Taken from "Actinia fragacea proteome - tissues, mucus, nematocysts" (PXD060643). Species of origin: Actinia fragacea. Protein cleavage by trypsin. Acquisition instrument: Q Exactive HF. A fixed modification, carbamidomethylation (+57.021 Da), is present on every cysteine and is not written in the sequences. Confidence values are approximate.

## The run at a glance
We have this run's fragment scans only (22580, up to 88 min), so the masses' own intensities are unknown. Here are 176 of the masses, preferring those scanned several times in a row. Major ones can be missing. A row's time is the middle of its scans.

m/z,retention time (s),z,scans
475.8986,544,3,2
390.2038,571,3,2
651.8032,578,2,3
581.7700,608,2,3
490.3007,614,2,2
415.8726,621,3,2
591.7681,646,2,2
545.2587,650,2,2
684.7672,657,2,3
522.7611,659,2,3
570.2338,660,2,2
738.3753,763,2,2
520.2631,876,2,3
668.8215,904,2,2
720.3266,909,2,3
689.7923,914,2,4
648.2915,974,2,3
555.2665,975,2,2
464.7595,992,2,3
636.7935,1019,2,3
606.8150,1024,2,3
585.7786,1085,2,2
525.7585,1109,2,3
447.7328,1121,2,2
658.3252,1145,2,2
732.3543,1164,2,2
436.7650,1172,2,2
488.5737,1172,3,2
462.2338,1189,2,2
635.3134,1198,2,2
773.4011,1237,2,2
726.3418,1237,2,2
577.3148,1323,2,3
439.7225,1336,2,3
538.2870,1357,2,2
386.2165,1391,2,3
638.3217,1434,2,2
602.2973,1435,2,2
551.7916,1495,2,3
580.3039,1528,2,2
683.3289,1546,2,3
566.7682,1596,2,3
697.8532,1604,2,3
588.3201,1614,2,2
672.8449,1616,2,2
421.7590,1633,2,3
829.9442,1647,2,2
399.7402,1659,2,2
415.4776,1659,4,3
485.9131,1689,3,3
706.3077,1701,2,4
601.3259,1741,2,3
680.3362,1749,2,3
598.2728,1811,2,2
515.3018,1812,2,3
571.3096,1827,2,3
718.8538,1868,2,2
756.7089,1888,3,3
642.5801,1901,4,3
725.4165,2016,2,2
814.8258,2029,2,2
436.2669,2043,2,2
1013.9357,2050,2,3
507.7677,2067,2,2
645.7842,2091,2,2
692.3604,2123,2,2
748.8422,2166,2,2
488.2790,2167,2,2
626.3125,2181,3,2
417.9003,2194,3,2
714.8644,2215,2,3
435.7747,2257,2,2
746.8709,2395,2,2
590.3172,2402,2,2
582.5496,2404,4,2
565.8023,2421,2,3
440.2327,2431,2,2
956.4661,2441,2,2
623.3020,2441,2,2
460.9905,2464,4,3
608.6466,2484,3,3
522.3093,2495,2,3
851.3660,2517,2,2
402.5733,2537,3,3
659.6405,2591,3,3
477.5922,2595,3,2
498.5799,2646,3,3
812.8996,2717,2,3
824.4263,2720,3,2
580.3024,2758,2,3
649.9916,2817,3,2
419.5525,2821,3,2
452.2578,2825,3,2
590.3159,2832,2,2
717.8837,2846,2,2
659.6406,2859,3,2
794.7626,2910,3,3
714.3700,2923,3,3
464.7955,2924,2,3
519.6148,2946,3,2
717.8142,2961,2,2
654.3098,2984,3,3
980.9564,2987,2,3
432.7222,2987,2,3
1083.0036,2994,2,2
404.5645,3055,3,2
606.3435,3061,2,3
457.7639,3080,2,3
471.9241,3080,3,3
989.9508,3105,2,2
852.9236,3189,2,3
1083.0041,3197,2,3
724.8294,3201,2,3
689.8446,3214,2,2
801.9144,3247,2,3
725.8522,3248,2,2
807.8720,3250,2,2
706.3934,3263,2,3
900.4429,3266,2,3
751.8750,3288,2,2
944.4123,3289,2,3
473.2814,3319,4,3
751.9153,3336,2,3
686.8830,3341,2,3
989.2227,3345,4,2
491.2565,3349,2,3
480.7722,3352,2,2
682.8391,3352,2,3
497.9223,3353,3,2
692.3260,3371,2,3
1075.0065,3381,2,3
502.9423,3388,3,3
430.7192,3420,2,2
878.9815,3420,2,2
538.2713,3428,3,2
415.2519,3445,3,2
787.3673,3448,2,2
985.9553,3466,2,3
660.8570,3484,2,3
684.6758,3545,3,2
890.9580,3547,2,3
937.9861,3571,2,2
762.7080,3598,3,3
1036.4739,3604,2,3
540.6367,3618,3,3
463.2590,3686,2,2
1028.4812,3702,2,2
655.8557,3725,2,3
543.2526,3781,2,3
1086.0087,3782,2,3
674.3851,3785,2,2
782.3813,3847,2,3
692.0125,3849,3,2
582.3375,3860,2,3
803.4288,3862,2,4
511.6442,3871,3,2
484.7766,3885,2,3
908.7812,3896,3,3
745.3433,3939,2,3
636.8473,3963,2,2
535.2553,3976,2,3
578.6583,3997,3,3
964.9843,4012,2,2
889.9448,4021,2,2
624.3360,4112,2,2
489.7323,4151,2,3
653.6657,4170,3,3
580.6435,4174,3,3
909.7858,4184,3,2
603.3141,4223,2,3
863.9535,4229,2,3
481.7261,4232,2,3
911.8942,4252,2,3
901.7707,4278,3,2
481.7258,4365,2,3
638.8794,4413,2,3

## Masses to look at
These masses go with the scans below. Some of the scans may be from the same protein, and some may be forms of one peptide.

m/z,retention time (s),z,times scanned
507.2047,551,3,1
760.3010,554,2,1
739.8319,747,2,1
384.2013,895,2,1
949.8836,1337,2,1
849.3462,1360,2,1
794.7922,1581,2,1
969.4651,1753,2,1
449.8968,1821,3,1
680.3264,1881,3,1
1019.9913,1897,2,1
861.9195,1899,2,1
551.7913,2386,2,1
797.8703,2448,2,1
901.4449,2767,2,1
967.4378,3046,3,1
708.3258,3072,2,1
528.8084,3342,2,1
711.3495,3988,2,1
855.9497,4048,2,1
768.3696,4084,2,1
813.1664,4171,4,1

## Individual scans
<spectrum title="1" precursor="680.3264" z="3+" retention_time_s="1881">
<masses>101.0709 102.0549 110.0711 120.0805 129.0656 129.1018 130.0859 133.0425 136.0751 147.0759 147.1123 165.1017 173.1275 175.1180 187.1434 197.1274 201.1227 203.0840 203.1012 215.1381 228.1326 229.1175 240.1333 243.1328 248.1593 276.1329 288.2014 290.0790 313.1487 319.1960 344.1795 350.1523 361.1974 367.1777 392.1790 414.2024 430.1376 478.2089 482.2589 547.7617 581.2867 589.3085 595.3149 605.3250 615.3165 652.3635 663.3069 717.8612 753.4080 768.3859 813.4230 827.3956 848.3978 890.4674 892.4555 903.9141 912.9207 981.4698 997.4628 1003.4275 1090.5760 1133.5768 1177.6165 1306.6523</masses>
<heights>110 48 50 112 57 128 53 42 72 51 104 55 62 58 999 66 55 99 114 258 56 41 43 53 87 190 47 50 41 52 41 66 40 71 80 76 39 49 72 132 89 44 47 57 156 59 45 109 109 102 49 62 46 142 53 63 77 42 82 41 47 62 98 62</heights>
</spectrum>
Sequence: TIECTGAESSIHTGIYATK
Match probability: 90%
Annotated peaks: y1 = 147.1123, y2 = 248.1593, y3 = 319.1960, y4 = 482.2589, y6 = 652.3635, y7 = 753.4080, y8 = 890.4674, y10 = 1090.5760, y11 = 1177.6165, y11(2+) = 589.3085, y12 = 1306.6523, y14(2+) = 717.8612, y15(2+) = 768.3859, y16(2+) = 848.3978, y17(2+) = 912.9207, b2 = 215.1381, b3 = 344.1795, y1-H2O = 129.1018, y1-NH3 = 130.0859, y17-H2O(2+) = 903.9141, b2-H2O = 197.1274, a2 = 187.1434, int GA-CO = 101.0709, int GA = 129.0656, int SI-CO = 173.1275, int SI = 201.1227, int IE = 243.1328, int EC = 290.0790, imm(E) = 102.0549, imm(H) = 110.0711, imm(C(cam)) = 133.0425, imm(Y) = 136.0751

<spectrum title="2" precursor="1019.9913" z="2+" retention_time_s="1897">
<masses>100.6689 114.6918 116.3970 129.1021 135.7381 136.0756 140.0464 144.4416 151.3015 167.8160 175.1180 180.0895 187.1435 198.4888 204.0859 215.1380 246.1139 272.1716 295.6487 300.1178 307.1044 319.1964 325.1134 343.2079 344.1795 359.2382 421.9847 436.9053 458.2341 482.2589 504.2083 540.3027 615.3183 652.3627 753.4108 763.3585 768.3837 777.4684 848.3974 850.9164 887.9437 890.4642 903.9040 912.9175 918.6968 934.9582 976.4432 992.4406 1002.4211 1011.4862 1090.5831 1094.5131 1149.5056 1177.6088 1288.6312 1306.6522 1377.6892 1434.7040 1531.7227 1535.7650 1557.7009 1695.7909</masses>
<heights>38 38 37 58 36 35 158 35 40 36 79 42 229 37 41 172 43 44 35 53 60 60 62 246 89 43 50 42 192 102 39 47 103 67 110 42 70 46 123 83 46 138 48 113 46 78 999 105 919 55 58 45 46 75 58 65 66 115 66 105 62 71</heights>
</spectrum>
The same neutral mass as scan 1, in a different charge state and at about the same time. Shared peaks include that scan's y7, y8, y10, y11, y12, y15(2+), y16(2+) and y17(2+).
Sequence: TIECTGAESSIHTGIYATK
Match probability: 99%
Annotated peaks: y3 = 319.1964, y4 = 482.2589, y6 = 652.3627, y7 = 753.4108, y8 = 890.4642, y10 = 1090.5831, y11 = 1177.6088, y12 = 1306.6522, y13 = 1377.6892, y14 = 1434.7040, y15 = 1535.7650, y15(2+) = 768.3837, y16 = 1695.7909, y16(2+) = 848.3974, y17(2+) = 912.9175, b2 = 215.1380, b3 = 344.1795, b4 = 504.2083, b11 = 1149.5056, b15 = 1557.7009, y1-H2O = 129.1021, y12-H2O = 1288.6312, y17-H2O(2+) = 903.9040, a2 = 187.1435, imm(Y) = 136.0756

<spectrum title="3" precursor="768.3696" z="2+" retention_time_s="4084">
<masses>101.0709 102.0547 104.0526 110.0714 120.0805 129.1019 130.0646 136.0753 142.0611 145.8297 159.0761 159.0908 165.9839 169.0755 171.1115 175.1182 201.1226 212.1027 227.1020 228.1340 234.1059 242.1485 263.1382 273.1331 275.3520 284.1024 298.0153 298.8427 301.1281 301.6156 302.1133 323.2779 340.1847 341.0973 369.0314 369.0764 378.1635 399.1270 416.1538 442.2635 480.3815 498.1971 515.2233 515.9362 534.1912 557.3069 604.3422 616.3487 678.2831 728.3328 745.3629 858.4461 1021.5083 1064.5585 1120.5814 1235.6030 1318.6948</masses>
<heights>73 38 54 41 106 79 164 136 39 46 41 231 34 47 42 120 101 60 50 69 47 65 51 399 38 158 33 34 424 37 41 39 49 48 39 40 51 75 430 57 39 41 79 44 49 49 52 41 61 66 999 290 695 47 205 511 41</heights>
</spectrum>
Sequence: NWDVYLPELACR
Match probability: 99%
Annotated peaks: y1 = 175.1182, y6 = 745.3629, y7 = 858.4461, y8 = 1021.5083, y9 = 1120.5814, y10 = 1235.6030, b2 = 301.1281, b3 = 416.1538, b4 = 515.2233, b5 = 678.2831, y6-NH3 = 728.3328, b2-NH3 = 284.1024, b3-NH3 = 399.1270, b4-NH3 = 498.1971, a2 = 273.1331, int PE = 227.1020, int VY = 263.1382, int WD = 302.1133, int LPE = 340.1847, int DVY = 378.1635, imm(E) = 102.0547, imm(Y) = 136.0753, imm(W) = 159.0908

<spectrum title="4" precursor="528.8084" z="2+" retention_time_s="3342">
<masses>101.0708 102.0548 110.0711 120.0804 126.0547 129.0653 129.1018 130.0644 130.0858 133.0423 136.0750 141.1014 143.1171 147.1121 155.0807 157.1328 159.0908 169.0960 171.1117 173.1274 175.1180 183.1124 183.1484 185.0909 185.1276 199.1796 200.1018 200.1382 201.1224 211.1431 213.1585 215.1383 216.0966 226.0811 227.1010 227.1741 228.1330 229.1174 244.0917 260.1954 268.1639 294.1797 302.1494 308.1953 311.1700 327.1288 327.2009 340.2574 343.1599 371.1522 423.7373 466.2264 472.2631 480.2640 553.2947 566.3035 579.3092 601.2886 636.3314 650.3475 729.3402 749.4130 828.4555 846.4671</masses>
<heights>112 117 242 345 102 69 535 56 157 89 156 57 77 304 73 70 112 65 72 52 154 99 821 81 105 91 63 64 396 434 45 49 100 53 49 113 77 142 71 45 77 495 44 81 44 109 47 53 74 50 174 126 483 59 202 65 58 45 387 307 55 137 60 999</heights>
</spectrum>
Sequence: LPPIGLGDFK
Match probability: 99%
Annotated peaks: y1 = 147.1121, y2 = 294.1797, y4 = 466.2264, y5 = 579.3092, y6 = 636.3314, y7 = 749.4130, y8 = 846.4671, y8(2+) = 423.7373, y9(2+) = 472.2631, b2 = 211.1431, b3 = 308.1953, y1-H2O = 129.1018, y1-NH3 = 130.0858, y8-H2O = 828.4555, a2 = 183.1484, int IG-CO = 143.1171, int IG = 171.1117, int GLG = 228.1330, int PIG = 268.1639, int GLGD = 343.1599, int PIGLGD = 553.2947, imm(F) = 120.0804

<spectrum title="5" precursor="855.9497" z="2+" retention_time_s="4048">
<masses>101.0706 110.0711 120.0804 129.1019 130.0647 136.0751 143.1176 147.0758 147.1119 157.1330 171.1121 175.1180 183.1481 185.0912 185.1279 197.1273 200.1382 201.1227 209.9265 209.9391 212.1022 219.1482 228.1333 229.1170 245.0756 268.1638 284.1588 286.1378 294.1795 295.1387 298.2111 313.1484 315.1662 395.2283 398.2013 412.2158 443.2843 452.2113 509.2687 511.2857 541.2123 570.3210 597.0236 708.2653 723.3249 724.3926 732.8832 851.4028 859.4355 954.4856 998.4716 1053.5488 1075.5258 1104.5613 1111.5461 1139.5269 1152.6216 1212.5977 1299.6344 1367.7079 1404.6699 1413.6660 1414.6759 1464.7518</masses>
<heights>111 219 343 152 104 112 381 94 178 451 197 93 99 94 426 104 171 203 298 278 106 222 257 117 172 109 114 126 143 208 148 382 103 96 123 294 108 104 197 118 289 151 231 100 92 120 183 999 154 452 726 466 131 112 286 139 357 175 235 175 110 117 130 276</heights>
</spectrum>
Sequence: AIINSTIFPNMNFTK
Match probability: 98%
Annotated peaks: y1 = 147.1119, y3 = 395.2283, y4 = 509.2687, y7 = 851.4028, y8 = 998.4716, y9 = 1111.5461, y10 = 1212.5977, y11 = 1299.6344, y12 = 1413.6660, b2 = 185.1279, b3 = 298.2111, y1-H2O = 129.1019, a2 = 157.1330, int INS = 315.1662, imm(F) = 120.0804, y12 13C = 1414.6759

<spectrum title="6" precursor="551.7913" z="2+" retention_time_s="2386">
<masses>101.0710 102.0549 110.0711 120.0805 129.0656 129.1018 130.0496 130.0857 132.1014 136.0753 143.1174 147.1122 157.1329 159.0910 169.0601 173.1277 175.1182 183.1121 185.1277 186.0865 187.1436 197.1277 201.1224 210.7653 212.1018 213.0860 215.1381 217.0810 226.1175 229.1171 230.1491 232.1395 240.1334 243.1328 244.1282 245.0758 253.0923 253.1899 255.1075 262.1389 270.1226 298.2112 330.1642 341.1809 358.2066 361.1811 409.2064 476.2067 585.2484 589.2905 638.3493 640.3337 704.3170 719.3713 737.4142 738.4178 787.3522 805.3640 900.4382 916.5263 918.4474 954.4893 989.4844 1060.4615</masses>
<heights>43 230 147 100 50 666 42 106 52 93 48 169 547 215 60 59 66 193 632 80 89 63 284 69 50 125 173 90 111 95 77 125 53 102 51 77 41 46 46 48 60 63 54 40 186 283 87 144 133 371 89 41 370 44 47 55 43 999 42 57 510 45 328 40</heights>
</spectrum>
Sequence: IAITDLDEGR
Match probability: 99%
Annotated peaks: y1 = 175.1182, y2 = 232.1395, y3 = 361.1811, y4 = 476.2067, y5 = 589.2905, y6 = 704.3170, y7 = 805.3640, y8 = 918.4474, y9 = 989.4844, b2 = 185.1277, b3 = 298.2112, y7-H2O = 787.3522, y8-H2O = 900.4382, a2 = 157.1329, int IT-CO = 187.1436, int IT-H2O = 197.1277, int DL-CO = 201.1224, int IT = 215.1381, int TD = 217.0810, int DL = 229.1171, int DE = 245.0758, int ITD = 330.1642, imm(E) = 102.0549

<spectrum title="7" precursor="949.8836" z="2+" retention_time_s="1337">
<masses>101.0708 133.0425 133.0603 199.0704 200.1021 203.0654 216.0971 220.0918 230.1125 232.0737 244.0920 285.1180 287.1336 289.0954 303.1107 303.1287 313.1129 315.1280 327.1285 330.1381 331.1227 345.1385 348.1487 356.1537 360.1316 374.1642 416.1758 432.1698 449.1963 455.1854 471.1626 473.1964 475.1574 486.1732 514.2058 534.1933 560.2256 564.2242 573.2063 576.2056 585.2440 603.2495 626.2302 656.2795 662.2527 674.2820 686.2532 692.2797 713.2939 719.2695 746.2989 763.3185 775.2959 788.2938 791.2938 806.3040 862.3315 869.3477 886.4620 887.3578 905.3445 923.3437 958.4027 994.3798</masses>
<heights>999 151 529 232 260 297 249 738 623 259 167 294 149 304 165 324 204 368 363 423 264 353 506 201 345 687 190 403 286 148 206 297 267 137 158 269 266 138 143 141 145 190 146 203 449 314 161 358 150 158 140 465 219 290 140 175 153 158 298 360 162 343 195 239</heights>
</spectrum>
Sequence: SSQACGAGSVACAGADTQSN
Match probability: 99%
Annotated peaks: y1 = 133.0603, y2 = 220.0918, y3 = 348.1487, y4 = 449.1963, y5 = 564.2242, y7 = 692.2797, y8 = 763.3185, y9 = 923.3437, y10 = 994.3798, b3 = 303.1287, b4 = 374.1642, b5 = 534.1933, b7 = 662.2527, b8 = 719.2695, b9 = 806.3040, y2-NH3 = 203.0654, y3-H2O = 330.1381, y3-NH3 = 331.1227, y4-NH3 = 432.1698, y8-NH3 = 746.2989, y9-H2O = 905.3445, b3-H2O = 285.1180, b4-H2O = 356.1537, b6-H2O = 573.2063, b9-H2O = 788.2938, b10-H2O = 887.3578, b11-H2O = 958.4027, int QA = 200.1021, int SQ = 216.0971, int TQ = 230.1125, int AC = 232.0737, int GAD = 244.0920, int SQA = 287.1336, int ACG = 289.0954, int ACA = 303.1107, int AGAD = 315.1280, int DTQ-H2O = 327.1285, int DTQ = 345.1385, int QAC = 360.1316, int ADTQ = 416.1758, imm(Q) = 101.0708, imm(C(cam)) = 133.0425

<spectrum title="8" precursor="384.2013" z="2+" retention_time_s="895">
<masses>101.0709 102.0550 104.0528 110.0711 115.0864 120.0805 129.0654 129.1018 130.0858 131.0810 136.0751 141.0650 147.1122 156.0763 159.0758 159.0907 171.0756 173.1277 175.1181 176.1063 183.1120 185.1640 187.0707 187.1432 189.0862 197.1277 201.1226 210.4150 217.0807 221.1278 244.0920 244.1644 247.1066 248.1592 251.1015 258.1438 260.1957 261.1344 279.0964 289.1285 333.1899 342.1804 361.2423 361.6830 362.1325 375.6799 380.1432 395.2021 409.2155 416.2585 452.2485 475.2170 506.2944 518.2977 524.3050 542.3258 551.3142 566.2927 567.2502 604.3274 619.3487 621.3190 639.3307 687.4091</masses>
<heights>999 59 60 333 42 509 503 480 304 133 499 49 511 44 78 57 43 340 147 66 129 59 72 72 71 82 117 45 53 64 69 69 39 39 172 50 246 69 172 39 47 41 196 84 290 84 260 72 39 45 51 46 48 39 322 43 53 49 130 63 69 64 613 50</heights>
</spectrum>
Sequence: GADYTIK
Match probability: 98%
Annotated peaks: y1 = 147.1122, y2 = 260.1957, y3 = 361.2423, y4 = 524.3050, y5 = 639.3307, b2 = 129.0654, b3 = 244.0920, y1-H2O = 129.1018, y1-NH3 = 130.0858, y4-H2O = 506.2944, y5-H2O = 621.3190, a2 = 101.0709, int AD-CO = 159.0758, int AD = 187.0707, int DY-CO = 251.1015, int DY = 279.0964, int DYT-H2O = 362.1325, int DYT = 380.1432, imm(Y) = 136.0751

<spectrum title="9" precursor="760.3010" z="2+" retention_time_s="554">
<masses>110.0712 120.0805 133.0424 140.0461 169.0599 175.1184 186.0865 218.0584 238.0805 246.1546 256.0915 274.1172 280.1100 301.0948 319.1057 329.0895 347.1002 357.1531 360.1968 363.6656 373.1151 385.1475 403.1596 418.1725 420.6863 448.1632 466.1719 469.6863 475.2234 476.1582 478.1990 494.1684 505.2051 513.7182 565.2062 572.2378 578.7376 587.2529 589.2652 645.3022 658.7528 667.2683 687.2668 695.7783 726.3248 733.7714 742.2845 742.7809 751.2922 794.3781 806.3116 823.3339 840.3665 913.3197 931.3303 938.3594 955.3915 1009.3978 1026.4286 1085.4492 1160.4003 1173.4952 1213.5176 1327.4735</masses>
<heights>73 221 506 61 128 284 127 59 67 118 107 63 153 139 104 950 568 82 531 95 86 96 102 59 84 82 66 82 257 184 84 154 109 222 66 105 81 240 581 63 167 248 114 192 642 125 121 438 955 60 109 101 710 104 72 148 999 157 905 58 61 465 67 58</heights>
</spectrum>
Sequence: EGCFADNHNDNAR
Match probability: 99%
Annotated peaks: y1 = 175.1184, y2 = 246.1546, y3 = 360.1968, y4 = 475.2234, y5 = 589.2652, y6 = 726.3248, y6(2+) = 363.6656, y7 = 840.3665, y7(2+) = 420.6863, y8 = 955.3915, y8(2+) = 478.1990, y9 = 1026.4286, y9(2+) = 513.7182, y10 = 1173.4952, y10(2+) = 587.2529, y11(2+) = 667.2683, y12(2+) = 695.7783, b3 = 347.1002, b4 = 494.1684, b5 = 565.2062, b8 = 931.3303, b8(2+) = 466.1719, b10 = 1160.4003, y5-NH3 = 572.2378, y7-NH3 = 823.3339, y8-NH3 = 938.3594, y8-NH3(2+) = 469.6863, y9-NH3 = 1009.3978, y9-NH3(2+) = 505.2051, y10-NH3(2+) = 578.7376, y11-NH3(2+) = 658.7528, y12-NH3(2+) = 687.2668, b2-H2O = 169.0599, b3-H2O = 329.0895, b4-H2O = 476.1582, b8-H2O = 913.3197, b12-H2O = 1327.4735, a3 = 319.1057, p-H2O(2+) = 751.2922, int NA = 186.0865, int GC = 218.0584, imm(H) = 110.0712, imm(F) = 120.0805, imm(C(cam)) = 133.0424

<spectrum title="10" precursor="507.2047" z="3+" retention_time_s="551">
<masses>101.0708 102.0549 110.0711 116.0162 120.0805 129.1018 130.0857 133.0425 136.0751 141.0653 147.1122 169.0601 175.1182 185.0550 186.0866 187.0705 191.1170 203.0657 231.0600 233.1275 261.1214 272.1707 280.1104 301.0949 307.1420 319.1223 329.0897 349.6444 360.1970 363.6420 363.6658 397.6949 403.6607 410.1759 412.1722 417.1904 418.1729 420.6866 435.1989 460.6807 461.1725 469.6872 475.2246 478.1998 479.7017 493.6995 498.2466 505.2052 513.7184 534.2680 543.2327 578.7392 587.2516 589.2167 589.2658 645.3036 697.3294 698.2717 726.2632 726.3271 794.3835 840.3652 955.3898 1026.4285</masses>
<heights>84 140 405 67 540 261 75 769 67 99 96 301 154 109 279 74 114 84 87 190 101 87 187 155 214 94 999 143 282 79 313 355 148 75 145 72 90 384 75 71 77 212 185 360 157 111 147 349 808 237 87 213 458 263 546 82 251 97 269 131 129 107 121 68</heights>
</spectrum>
The same neutral mass as scan 9, at another charge and at about the same time. Shared peaks include that scan's y6(2+), y7, y7(2+), y8, y8(2+), y9, y9(2+) and y10(2+).
Sequence: EGCFADNHNDNAR
Match probability: 99%
Annotated peaks: y1 = 175.1182, y3 = 360.1970, y4 = 475.2246, y5 = 589.2658, y6 = 726.3271, y6(2+) = 363.6658, y7 = 840.3652, y7(2+) = 420.6866, y8 = 955.3898, y8(2+) = 478.1998, y9 = 1026.4285, y9(2+) = 513.7184, y10(2+) = 587.2516, b2 = 187.0705, y7-NH3(2+) = 412.1722, y8-NH3(2+) = 469.6872, y9-NH3(2+) = 505.2052, y10-NH3(2+) = 578.7392, b2-H2O = 169.0601, b3-H2O = 329.0897, a1 = 102.0549, int NA = 186.0866, imm(H) = 110.0711, imm(F) = 120.0805, imm(C(cam)) = 133.0425

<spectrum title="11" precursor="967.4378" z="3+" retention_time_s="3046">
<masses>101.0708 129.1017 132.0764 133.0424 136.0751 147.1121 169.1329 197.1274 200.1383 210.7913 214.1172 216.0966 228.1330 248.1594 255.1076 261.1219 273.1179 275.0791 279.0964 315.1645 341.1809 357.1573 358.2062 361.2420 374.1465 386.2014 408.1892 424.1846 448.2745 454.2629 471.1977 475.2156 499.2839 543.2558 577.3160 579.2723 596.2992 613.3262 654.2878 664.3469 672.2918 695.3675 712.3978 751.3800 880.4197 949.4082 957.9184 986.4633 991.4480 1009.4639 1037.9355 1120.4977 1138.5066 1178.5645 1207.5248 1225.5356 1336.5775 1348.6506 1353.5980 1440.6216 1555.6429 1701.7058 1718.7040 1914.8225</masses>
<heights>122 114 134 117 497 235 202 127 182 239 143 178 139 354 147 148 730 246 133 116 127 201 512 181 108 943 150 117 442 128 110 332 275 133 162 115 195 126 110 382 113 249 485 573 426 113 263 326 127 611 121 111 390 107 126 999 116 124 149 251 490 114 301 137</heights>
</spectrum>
Sequence: ASNIINVNCPVYDSQSEEESSESLTK
Match probability: 99%
Annotated peaks: y1 = 147.1121, y2 = 248.1594, y3 = 361.2420, y4 = 448.2745, y5 = 577.3160, y6 = 664.3469, y7 = 751.3800, y8 = 880.4197, y9 = 1009.4639, y10 = 1138.5066, y11 = 1225.5356, y12 = 1353.5980, y13 = 1440.6216, y14 = 1555.6429, y15 = 1718.7040, y17 = 1914.8225, y17(2+) = 957.9184, y18(2+) = 1037.9355, b3 = 273.1179, b4 = 386.2014, b5 = 499.2839, b6 = 613.3262, b7 = 712.3978, b9 = 986.4633, y1-H2O = 129.1017, y9-H2O = 991.4480, y10-H2O = 1120.4977, y11-H2O = 1207.5248, y12-NH3 = 1336.5775, y17-NH3(2+) = 949.4082, b3-H2O = 255.1076, b6-NH3 = 596.2992, b7-NH3 = 695.3675, a4 = 358.2062, int PV-CO = 169.1329, int PV = 197.1274, int NI-CO = 200.1383, int NV = 214.1172, int SQ = 216.0966, int NI = 228.1330, int NC = 275.0791, int YD = 279.0964, int SNI = 315.1645, int CPV = 357.1573, int VNC = 374.1465, int VNCP = 471.1977, int PVYD = 475.2156, imm(Q) = 101.0708, imm(C(cam)) = 133.0424, imm(Y) = 136.0751

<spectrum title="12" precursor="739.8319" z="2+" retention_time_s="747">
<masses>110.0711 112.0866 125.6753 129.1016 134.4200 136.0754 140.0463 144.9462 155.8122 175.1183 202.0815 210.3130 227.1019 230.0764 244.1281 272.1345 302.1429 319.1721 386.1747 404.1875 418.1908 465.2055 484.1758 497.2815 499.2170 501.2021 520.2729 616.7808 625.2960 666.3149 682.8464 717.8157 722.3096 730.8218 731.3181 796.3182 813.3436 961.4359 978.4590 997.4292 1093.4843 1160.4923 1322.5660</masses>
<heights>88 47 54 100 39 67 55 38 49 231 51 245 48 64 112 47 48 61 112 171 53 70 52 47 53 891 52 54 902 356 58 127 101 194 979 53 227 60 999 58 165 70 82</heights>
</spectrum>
Sequence: NDRDPTNPSYSGR
Match probability: 99%
Annotated peaks: y1 = 175.1183, y3 = 319.1721, y6 = 666.3149, y9 = 978.4590, y10 = 1093.4843, y11(2+) = 625.2960, b2 = 230.0764, b3 = 386.1747, b4 = 501.2021, b7 = 813.3436, b9 = 997.4292, b9(2+) = 499.2170, b10 = 1160.4923, y3-NH3 = 302.1429, y4-NH3 = 465.2055, y9-NH3 = 961.4359, y11-NH3(2+) = 616.7808, b4-NH3 = 484.1758, b7-NH3 = 796.3182, a2 = 202.0815, p-H2O(2+) = 730.8218, p-NH3(2+) = 731.3181, int DR = 272.1345, imm(R-NH3) = 112.0866, imm(Y) = 136.0754

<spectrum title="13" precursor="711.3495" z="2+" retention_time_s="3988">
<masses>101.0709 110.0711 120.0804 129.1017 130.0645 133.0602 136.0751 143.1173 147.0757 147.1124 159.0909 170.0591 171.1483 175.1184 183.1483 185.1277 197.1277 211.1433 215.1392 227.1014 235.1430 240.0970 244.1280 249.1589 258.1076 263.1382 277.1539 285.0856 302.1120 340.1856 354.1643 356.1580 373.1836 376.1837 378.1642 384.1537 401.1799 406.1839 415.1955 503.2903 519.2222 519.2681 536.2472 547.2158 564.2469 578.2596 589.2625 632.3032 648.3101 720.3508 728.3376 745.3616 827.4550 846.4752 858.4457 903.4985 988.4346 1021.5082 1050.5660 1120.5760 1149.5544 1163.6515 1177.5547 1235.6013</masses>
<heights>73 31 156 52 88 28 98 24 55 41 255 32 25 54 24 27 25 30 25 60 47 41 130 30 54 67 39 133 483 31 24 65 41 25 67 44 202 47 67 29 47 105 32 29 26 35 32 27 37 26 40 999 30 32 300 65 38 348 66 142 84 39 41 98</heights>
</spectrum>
Relative to scan 3, this peptide measures about 114.04 Da lighter. The peaks in common include scan 3's y1, y6, y7, y8, y9 and y10. Shifted by that mass: scan 3's b3 to 302.1120 (b2 here), b4 to 401.1799 (b3 here), b5 to 564.2469 (b4 here).
Sequence: WDVYLPELACR
Match probability: 99%
Annotated peaks: y1 = 175.1184, y3 = 406.1839, y4 = 519.2681, y5 = 648.3101, y6 = 745.3616, y6(2+) = 373.1836, y7 = 858.4457, y8 = 1021.5082, y9 = 1120.5760, y10 = 1235.6013, b2 = 302.1120, b3 = 401.1799, b4 = 564.2469, y6-NH3 = 728.3376, a4 = 536.2472, int LP-CO = 183.1483, int LA = 185.1277, int LP = 211.1433, int PE = 227.1014, int VY-CO = 235.1430, int YL-CO = 249.1589, int VY = 263.1382, int YL = 277.1539, int LPE = 340.1856, int DVY = 378.1642, imm(Y) = 136.0751, imm(W) = 159.0909

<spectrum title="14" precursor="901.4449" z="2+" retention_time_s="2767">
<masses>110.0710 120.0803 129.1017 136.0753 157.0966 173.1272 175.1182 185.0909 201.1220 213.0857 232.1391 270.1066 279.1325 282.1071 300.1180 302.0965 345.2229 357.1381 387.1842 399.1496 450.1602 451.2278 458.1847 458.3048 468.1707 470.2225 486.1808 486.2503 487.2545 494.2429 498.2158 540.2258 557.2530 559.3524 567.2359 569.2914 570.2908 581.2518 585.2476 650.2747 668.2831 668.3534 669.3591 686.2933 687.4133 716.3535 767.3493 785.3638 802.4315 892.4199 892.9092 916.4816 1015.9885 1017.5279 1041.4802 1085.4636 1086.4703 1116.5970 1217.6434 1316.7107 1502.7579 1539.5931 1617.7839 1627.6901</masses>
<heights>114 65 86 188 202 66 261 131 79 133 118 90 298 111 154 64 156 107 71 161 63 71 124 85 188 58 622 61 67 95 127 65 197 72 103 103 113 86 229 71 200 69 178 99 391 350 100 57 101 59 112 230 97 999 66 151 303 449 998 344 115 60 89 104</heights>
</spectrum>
Sequence: SPDGEVTVTNDGATILGR
Match probability: 90%
Annotated peaks: y1 = 175.1182, y2 = 232.1391, y3 = 345.2229, y4 = 458.3048, y5 = 559.3524, y7 = 687.4133, y8 = 802.4315, y9 = 916.4816, y10 = 1017.5279, y11 = 1116.5970, y12 = 1217.6434, y13 = 1316.7107, b2 = 185.0909, b3 = 300.1180, b4 = 357.1381, b5 = 486.1808, b6 = 585.2476, b7 = 686.2933, b8 = 785.3638, b3-H2O = 282.1071, b5-H2O = 468.1707, b6-H2O = 567.2359, b7-H2O = 668.2831, b8-H2O = 767.3493, a2 = 157.0966, a5 = 458.1847, a6 = 557.2530, int VT-CO = 173.1272, int VT = 201.1220, int PD = 213.0857, int PDG = 270.1066, int DGE = 302.0965, int GEVT = 387.1842, int PDGE = 399.1496, int PDGEV = 498.2158

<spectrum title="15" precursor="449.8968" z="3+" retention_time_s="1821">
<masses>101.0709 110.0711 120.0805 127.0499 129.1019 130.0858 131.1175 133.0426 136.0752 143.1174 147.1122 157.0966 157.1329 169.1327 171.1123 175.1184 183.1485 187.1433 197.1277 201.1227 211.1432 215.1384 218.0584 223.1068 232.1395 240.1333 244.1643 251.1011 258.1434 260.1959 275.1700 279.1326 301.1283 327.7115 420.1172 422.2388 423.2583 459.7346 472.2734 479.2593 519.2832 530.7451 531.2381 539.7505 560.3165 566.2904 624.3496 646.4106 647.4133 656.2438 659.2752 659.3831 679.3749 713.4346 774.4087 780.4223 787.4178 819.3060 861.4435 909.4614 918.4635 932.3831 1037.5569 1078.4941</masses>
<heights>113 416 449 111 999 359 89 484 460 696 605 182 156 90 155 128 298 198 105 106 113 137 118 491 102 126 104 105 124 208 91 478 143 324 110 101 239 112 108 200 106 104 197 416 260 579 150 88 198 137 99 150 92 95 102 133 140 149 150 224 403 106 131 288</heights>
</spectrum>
Sequence: VGICGSDVHYLK
Match probability: 99%
Annotated peaks: y1 = 147.1122, y2 = 260.1959, y3 = 423.2583, y4 = 560.3165, y5 = 659.3831, y6 = 774.4087, y7 = 861.4435, y8 = 918.4635, y8(2+) = 459.7346, y9 = 1078.4941, y9(2+) = 539.7505, b2 = 157.0966, y1-NH3 = 130.0858, y9-H2O(2+) = 530.7451, y9-NH3(2+) = 531.2381, a2 = 129.1019, int CGSD = 420.1172, imm(H) = 110.0711, imm(C(cam)) = 133.0426, imm(Y) = 136.0752

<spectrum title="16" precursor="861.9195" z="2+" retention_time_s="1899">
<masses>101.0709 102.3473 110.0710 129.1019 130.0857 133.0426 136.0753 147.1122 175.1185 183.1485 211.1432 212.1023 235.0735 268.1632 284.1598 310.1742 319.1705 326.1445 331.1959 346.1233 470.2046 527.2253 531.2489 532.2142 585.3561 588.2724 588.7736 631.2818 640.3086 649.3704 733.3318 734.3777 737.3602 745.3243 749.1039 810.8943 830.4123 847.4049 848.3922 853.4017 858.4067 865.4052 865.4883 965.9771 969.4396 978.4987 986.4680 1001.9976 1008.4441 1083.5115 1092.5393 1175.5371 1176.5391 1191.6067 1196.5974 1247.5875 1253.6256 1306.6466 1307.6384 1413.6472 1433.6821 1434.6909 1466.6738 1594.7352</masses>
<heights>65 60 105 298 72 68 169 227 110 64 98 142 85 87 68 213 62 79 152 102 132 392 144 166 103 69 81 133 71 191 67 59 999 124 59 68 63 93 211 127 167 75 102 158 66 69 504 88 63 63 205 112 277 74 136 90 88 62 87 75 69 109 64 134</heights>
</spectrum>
Sequence: KGACDVNIQPIGCYK
Match probability: 99%
Annotated peaks: y1 = 147.1122, y2 = 310.1742, y3 = 470.2046, y4 = 527.2253, y5 = 640.3086, y6 = 737.3602, y7 = 865.4052, y8 = 978.4987, y9 = 1092.5393, y10 = 1191.6067, y11 = 1306.6466, y12 = 1466.6738, y14 = 1594.7352, b5 = 532.2142, b6 = 631.2818, b7 = 745.3243, b8 = 858.4067, b9 = 986.4680, b10 = 1083.5115, b11 = 1196.5974, b12 = 1253.6256, b13 = 1413.6472, y1-H2O = 129.1019, y1-NH3 = 130.0857, y7-NH3 = 848.3922, b9-NH3 = 969.4396, a8 = 830.4123, p-NH3(2+) = 853.4017, int PI-CO = 183.1485, int PI = 211.1432, int PIG = 268.1632, imm(Q) = 101.0709, imm(C(cam)) = 133.0426, imm(Y) = 136.0753

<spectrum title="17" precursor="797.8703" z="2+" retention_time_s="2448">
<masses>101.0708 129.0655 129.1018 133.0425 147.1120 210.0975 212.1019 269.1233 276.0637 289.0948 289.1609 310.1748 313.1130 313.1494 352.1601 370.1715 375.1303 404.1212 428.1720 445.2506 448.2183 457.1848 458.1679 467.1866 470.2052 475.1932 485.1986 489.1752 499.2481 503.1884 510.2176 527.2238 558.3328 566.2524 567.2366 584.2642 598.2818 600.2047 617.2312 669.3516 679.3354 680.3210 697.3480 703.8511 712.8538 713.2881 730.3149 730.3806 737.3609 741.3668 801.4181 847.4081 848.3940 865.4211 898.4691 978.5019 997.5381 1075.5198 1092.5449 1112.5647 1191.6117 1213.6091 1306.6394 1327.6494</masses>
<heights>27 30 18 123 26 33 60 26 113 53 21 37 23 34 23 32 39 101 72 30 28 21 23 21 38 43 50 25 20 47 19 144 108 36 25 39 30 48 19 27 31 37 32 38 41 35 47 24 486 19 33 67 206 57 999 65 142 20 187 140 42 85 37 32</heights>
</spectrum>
Relative to scan 16, this peptide measures about 128.10 Da lighter. Shared peaks include that scan's y3, y4, y6, y7, y8, y9, y10 and y11. Moved by the same mass: that scan's b5 to 404.1212 (b4 here), b6 to 503.1884 (b5 here), b7 to 617.2312 (b6 here), b8 to 730.3149 (b7 here).
Sequence: GACDVNIQPIGCYK
Match probability: 99%
Annotated peaks: y1 = 147.1120, y2 = 310.1748, y3 = 470.2052, y4 = 527.2238, y6 = 737.3609, y7 = 865.4211, y8 = 978.5019, y9 = 1092.5449, y10 = 1191.6117, y11 = 1306.6394, b2 = 129.0655, b3 = 289.0948, b4 = 404.1212, b5 = 503.1884, b6 = 617.2312, b7 = 730.3149, y1-H2O = 129.1018, y7-NH3 = 848.3940, y9-NH3 = 1075.5198, b6-NH3 = 600.2047, b7-NH3 = 713.2881, a2 = 101.0708, a5 = 475.1932, int CDV = 375.1303, int CDVN = 489.1752, imm(C(cam)) = 133.0425

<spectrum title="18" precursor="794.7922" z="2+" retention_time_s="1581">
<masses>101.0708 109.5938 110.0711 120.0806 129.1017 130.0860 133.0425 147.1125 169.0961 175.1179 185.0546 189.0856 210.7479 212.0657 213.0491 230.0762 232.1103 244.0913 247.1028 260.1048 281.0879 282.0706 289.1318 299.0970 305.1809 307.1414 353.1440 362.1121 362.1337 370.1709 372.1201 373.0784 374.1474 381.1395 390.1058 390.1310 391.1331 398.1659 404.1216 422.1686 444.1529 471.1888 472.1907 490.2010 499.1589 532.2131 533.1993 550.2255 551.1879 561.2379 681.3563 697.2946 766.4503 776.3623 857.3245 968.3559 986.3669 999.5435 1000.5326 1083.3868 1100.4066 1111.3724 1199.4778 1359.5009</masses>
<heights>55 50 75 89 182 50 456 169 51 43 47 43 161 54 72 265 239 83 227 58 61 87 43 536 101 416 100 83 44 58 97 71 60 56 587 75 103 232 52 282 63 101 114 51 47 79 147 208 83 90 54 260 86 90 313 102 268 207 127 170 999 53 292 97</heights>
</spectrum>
Sequence: DNCVNECFQDCK
Match probability: 99%
Annotated peaks: y1 = 147.1125, y2 = 307.1414, y3 = 422.1686, y4 = 550.2255, y5 = 697.2946, y6 = 857.3245, y7 = 986.3669, y8 = 1100.4066, y9 = 1199.4778, y10 = 1359.5009, b2 = 230.0762, b3 = 390.1058, y1-H2O = 129.1017, y1-NH3 = 130.0860, y2-H2O = 289.1318, y4-H2O = 532.2131, y4-NH3 = 533.1993, y7-H2O = 968.3559, y8-NH3 = 1083.3868, b2-H2O = 212.0657, b2-NH3 = 213.0491, b3-NH3 = 373.0784, a3 = 362.1121, int CV-CO = 232.1103, int NE = 244.0913, int CV = 260.1048, int NCV = 374.1474, int NEC = 404.1216, int NECF = 551.1879, imm(Q) = 101.0708, imm(F) = 120.0806, imm(C(cam)) = 133.0425

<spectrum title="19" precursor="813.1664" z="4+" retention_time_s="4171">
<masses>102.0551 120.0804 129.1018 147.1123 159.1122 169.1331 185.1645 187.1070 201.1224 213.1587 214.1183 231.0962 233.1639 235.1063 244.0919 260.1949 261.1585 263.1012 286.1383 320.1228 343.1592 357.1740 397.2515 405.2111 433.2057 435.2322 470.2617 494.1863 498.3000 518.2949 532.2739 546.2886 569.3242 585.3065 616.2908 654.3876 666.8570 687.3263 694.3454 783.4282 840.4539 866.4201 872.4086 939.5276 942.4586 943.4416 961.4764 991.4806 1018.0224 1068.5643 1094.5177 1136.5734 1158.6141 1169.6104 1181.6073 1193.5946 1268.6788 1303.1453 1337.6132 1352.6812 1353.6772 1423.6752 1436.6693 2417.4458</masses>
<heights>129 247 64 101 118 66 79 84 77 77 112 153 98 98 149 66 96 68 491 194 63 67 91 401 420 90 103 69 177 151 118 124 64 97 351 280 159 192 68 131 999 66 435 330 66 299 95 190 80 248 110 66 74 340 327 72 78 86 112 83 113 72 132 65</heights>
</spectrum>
Sequence: IGDFIVNEPM(+15.99)VLGHE(+14.02)SSGVVAEVGEGVTHLK
Match probability: 15%
Also possible: IGDFIVNEPMVLGH(+15.99)E(+14.02)SSGVVAEVGEGVTHLK, 15%
Annotated peaks, assuming the first: y1 = 147.1123, y2 = 260.1949, y3 = 397.2515, y4 = 498.3000, y6 = 654.3876, y7 = 783.4282, y8 = 840.4539, y9 = 939.5276, y9(2+) = 470.2617, y10 = 1068.5643, y23(2+) = 1181.6073, y25(2+) = 1303.1453, y26(2+) = 1352.6812, b3 = 286.1383, b4 = 433.2057, b5 = 546.2886, y1-H2O = 129.1018, a4 = 405.2111, a5 = 518.2949, int IV-CO = 185.1645, int VT = 201.1224, int IV = 213.1587, int VN = 214.1183, int E(+14.02)S = 231.0962, int FI-CO = 233.1639, int DF-CO = 235.1063, int NE = 244.0919, int FI = 261.1585, int DF = 263.1012, int GDF = 320.1228, int VNE = 343.1592, int AEVG = 357.1740, imm(E) = 102.0551, imm(F) = 120.0804

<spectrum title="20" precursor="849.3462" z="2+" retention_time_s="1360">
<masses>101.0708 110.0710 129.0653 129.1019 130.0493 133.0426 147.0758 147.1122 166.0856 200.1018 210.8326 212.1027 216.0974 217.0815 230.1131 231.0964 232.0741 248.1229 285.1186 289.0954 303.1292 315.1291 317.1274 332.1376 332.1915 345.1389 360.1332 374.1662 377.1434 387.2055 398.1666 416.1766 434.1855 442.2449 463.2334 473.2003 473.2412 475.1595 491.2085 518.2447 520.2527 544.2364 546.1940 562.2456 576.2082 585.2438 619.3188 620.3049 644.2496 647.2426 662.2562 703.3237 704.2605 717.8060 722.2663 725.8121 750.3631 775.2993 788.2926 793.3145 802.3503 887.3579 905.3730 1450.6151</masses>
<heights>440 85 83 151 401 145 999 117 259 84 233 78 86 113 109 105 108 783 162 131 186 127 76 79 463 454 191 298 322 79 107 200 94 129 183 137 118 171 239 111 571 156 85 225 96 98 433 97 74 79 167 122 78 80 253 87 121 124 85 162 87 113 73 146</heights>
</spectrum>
Compared with scan 7, this peptide measures about 201.07 Da lighter. Recurring here: that scan's b3, b4 and b7. Moved by the same mass: scan 7's y3 to 147.0758 (y1 here), y4 to 248.1229 (y2 here), y7 to 491.2085 (y5 here), y8 to 562.2456 (y6 here), y9 to 722.2663 (y7 here).
Sequence: SSQACGAGSVACAGADTQ
Match probability: 99%
Annotated peaks: y1 = 147.0758, y2 = 248.1229, y4 = 434.1855, y5 = 491.2085, y6 = 562.2456, y7 = 722.2663, y8 = 793.3145, b3 = 303.1292, b4 = 374.1662, b7 = 662.2562, b10 = 905.3730, y1-H2O = 129.0653, y1-NH3 = 130.0493, y2-H2O = 230.1131, y2-NH3 = 231.0964, y3-H2O = 345.1389, y4-H2O = 416.1766, y5-H2O = 473.2003, y6-H2O = 544.2364, y7-H2O = 704.2605, y8-H2O = 775.2993, b3-H2O = 285.1186, b7-H2O = 644.2496, b9-H2O = 788.2926, b10-H2O = 887.3579, int QA = 200.1018, int SQ = 216.0974, int DT = 217.0815, int AC = 232.0741, int ACG = 289.0954, int AGAD = 315.1291, int QAC = 360.1332, imm(Q) = 101.0708, imm(C(cam)) = 133.0426

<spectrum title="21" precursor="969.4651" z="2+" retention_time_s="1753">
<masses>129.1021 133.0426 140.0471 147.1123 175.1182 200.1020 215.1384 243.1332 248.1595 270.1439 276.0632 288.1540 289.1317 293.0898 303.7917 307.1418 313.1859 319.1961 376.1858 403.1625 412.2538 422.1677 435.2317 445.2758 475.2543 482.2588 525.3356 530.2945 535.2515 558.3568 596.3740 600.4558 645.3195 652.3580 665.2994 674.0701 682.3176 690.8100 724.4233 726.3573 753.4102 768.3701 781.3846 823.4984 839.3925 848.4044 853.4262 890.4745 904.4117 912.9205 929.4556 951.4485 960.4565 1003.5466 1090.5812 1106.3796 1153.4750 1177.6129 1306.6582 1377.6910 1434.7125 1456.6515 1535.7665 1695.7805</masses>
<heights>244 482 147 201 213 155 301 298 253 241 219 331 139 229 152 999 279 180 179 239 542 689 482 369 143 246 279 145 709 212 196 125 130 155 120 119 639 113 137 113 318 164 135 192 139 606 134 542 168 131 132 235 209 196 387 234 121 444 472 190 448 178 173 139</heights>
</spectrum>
Against scan 1, the neutral mass is about 101.04 Da lighter. Shared peaks include scan 1's y6, y7, y8, y10, y11, y12, y16(2+) and y17(2+). Moved by the same mass: that scan's b3 to 243.1332 (b2 here).
Sequence: IECTGAESSIHTGIYATK
Match probability: 99%
Annotated peaks: y1 = 147.1123, y2 = 248.1595, y3 = 319.1961, y4 = 482.2588, y6 = 652.3580, y7 = 753.4102, y8 = 890.4745, y9 = 1003.5466, y10 = 1090.5812, y11 = 1177.6129, y12 = 1306.6582, y13 = 1377.6910, y14 = 1434.7125, y15 = 1535.7665, y16 = 1695.7805, y16(2+) = 848.4044, y17(2+) = 912.9205, b2 = 243.1332, b3 = 403.1625, b14 = 1456.6515, y1-H2O = 129.1021, y12-NH3(2+) = 645.3195, y16-H2O(2+) = 839.3925, y17-NH3(2+) = 904.4117, a2 = 215.1384, p-H2O(2+) = 960.4565, int SSI-H2O = 270.1439, int SSI = 288.1540, imm(C(cam)) = 133.0426

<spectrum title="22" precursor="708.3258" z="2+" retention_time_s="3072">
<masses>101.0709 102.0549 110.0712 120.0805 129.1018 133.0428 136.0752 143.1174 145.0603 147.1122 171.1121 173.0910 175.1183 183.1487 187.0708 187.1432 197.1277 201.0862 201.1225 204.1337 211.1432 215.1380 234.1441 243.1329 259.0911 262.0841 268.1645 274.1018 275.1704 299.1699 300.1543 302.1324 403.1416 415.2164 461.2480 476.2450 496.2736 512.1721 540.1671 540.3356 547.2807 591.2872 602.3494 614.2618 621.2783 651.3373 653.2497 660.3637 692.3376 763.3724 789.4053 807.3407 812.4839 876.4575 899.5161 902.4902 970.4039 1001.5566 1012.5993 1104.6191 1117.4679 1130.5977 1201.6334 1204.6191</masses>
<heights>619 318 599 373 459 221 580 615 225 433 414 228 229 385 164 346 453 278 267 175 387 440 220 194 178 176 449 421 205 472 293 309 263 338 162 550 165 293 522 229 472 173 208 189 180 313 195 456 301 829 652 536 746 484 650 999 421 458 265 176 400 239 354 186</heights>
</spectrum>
Sequence: GIQFYGECWAGK
Match probability: 99%
Annotated peaks: y1 = 147.1122, y2 = 204.1337, y3 = 275.1704, y4 = 461.2480, y5 = 621.2783, y7 = 807.3407, y8 = 970.4039, y9 = 1117.4679, b2 = 171.1121, b3 = 299.1699, y1-H2O = 129.1018, y10-H2O(2+) = 614.2618, b5-H2O = 591.2872, a2 = 143.1174, imm(Q) = 101.0709, imm(E) = 102.0549, imm(F) = 120.0805, imm(C(cam)) = 133.0428, imm(Y) = 136.0752

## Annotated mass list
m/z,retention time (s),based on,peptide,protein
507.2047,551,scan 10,EGCFADNHNDNAR,Uncharacterized protein LOC116288607 (A0A6P8HF99)
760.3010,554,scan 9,EGCFADNHNDNAR,Uncharacterized protein LOC116288607 (A0A6P8HF99)
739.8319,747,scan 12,NDRDPTNPSYSGR,Uncharacterized protein LOC116288607 (A0A6P8HF99)
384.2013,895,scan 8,GADYTIK,Sorbitol dehydrogenase (A0A6P8HKA1)
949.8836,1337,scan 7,SSQACGAGSVACAGADTQSN,Uncharacterized protein LOC116288607 (A0A6P8HF99)
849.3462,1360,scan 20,SSQACGAGSVACAGADTQ,Uncharacterized protein LOC116288607 (A0A6P8HF99)
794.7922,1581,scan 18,DNCVNECFQDCK,Uncharacterized protein LOC116288607 (A0A6P8HF99)
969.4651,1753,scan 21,IECTGAESSIHTGIYATK,Sorbitol dehydrogenase (A0A6P8HKA1)
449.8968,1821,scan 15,VGICGSDVHYLK,Sorbitol dehydrogenase (A0A6P8HKA1)
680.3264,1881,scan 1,TIECTGAESSIHTGIYATK,Sorbitol dehydrogenase (A0A6P8HKA1)
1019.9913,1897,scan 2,TIECTGAESSIHTGIYATK,Sorbitol dehydrogenase (A0A6P8HKA1)
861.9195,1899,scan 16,KGACDVNIQPIGCYK,Uncharacterized protein LOC116288607 (A0A6P8HF99)
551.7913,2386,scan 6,IAITDLDEGR,Sorbitol dehydrogenase (A0A6P8HKA1)
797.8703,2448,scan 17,GACDVNIQPIGCYK,Uncharacterized protein LOC116288607 (A0A6P8HF99)
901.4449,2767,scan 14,SPDGEVTVTNDGATILGR,T-complex protein 1 subunit epsilon (A0A6P8I3I3)
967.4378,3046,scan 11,ASNIINVNCPVYDSQSEEESSESLTK,Core histone macro-H2A.1-like (A0A6P8HPR2)
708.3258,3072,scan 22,GIQFYGECWAGK,Uncharacterized protein LOC116288607 (A0A6P8HF99)
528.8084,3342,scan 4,LPPIGLGDFK,Core histone macro-H2A.1-like (A0A6P8HPR2)
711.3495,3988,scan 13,WDVYLPELACR,Uncharacterized protein LOC116288607 (A0A6P8HF99)
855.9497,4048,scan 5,AIINSTIFPNMNFTK,Homer protein homolog 2-like isoform X3 (A0A6P8HZK8)
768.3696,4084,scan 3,NWDVYLPELACR,Uncharacterized protein LOC116288607 (A0A6P8HF99)
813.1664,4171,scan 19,IGDFIVNEPM(+15.99)VLGHE(+14.02)SSGVVAEVGEGVTHLK (only a guess),"Sorbitol dehydrogenase (A0A6P8HKA1), if the peptide is right"

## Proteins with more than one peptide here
- Scans 1, 2, 6, 8, 15 and 21: 5 peptides of Sorbitol dehydrogenase (LOC116290256, A0A6P8HKA1, Actinia tenebrosa). These scans cover residues 39-50, 197-206, 214-220 and 244-262 of its 351 residues. Scan 19 may belong here too.
- Scans 3, 7, 9, 10, 12, 13, 16, 17, 18, 20 and 22: 10 peptides of Uncharacterized protein LOC116288607 (LOC116288607, A0A6P8HF99, Actinia tenebrosa). These scans cover residues 100-111, 166-178, 186-198, 204-215, 253-264, 282-296 and 383-402 of its 431 residues.
- Scans 4 and 11: 2 peptides of Core histone macro-H2A.1-like (LOC116294174, A0A6P8HPR2, Actinia tenebrosa). These scans cover residues 270-295 and 314-323 of its 374 residues.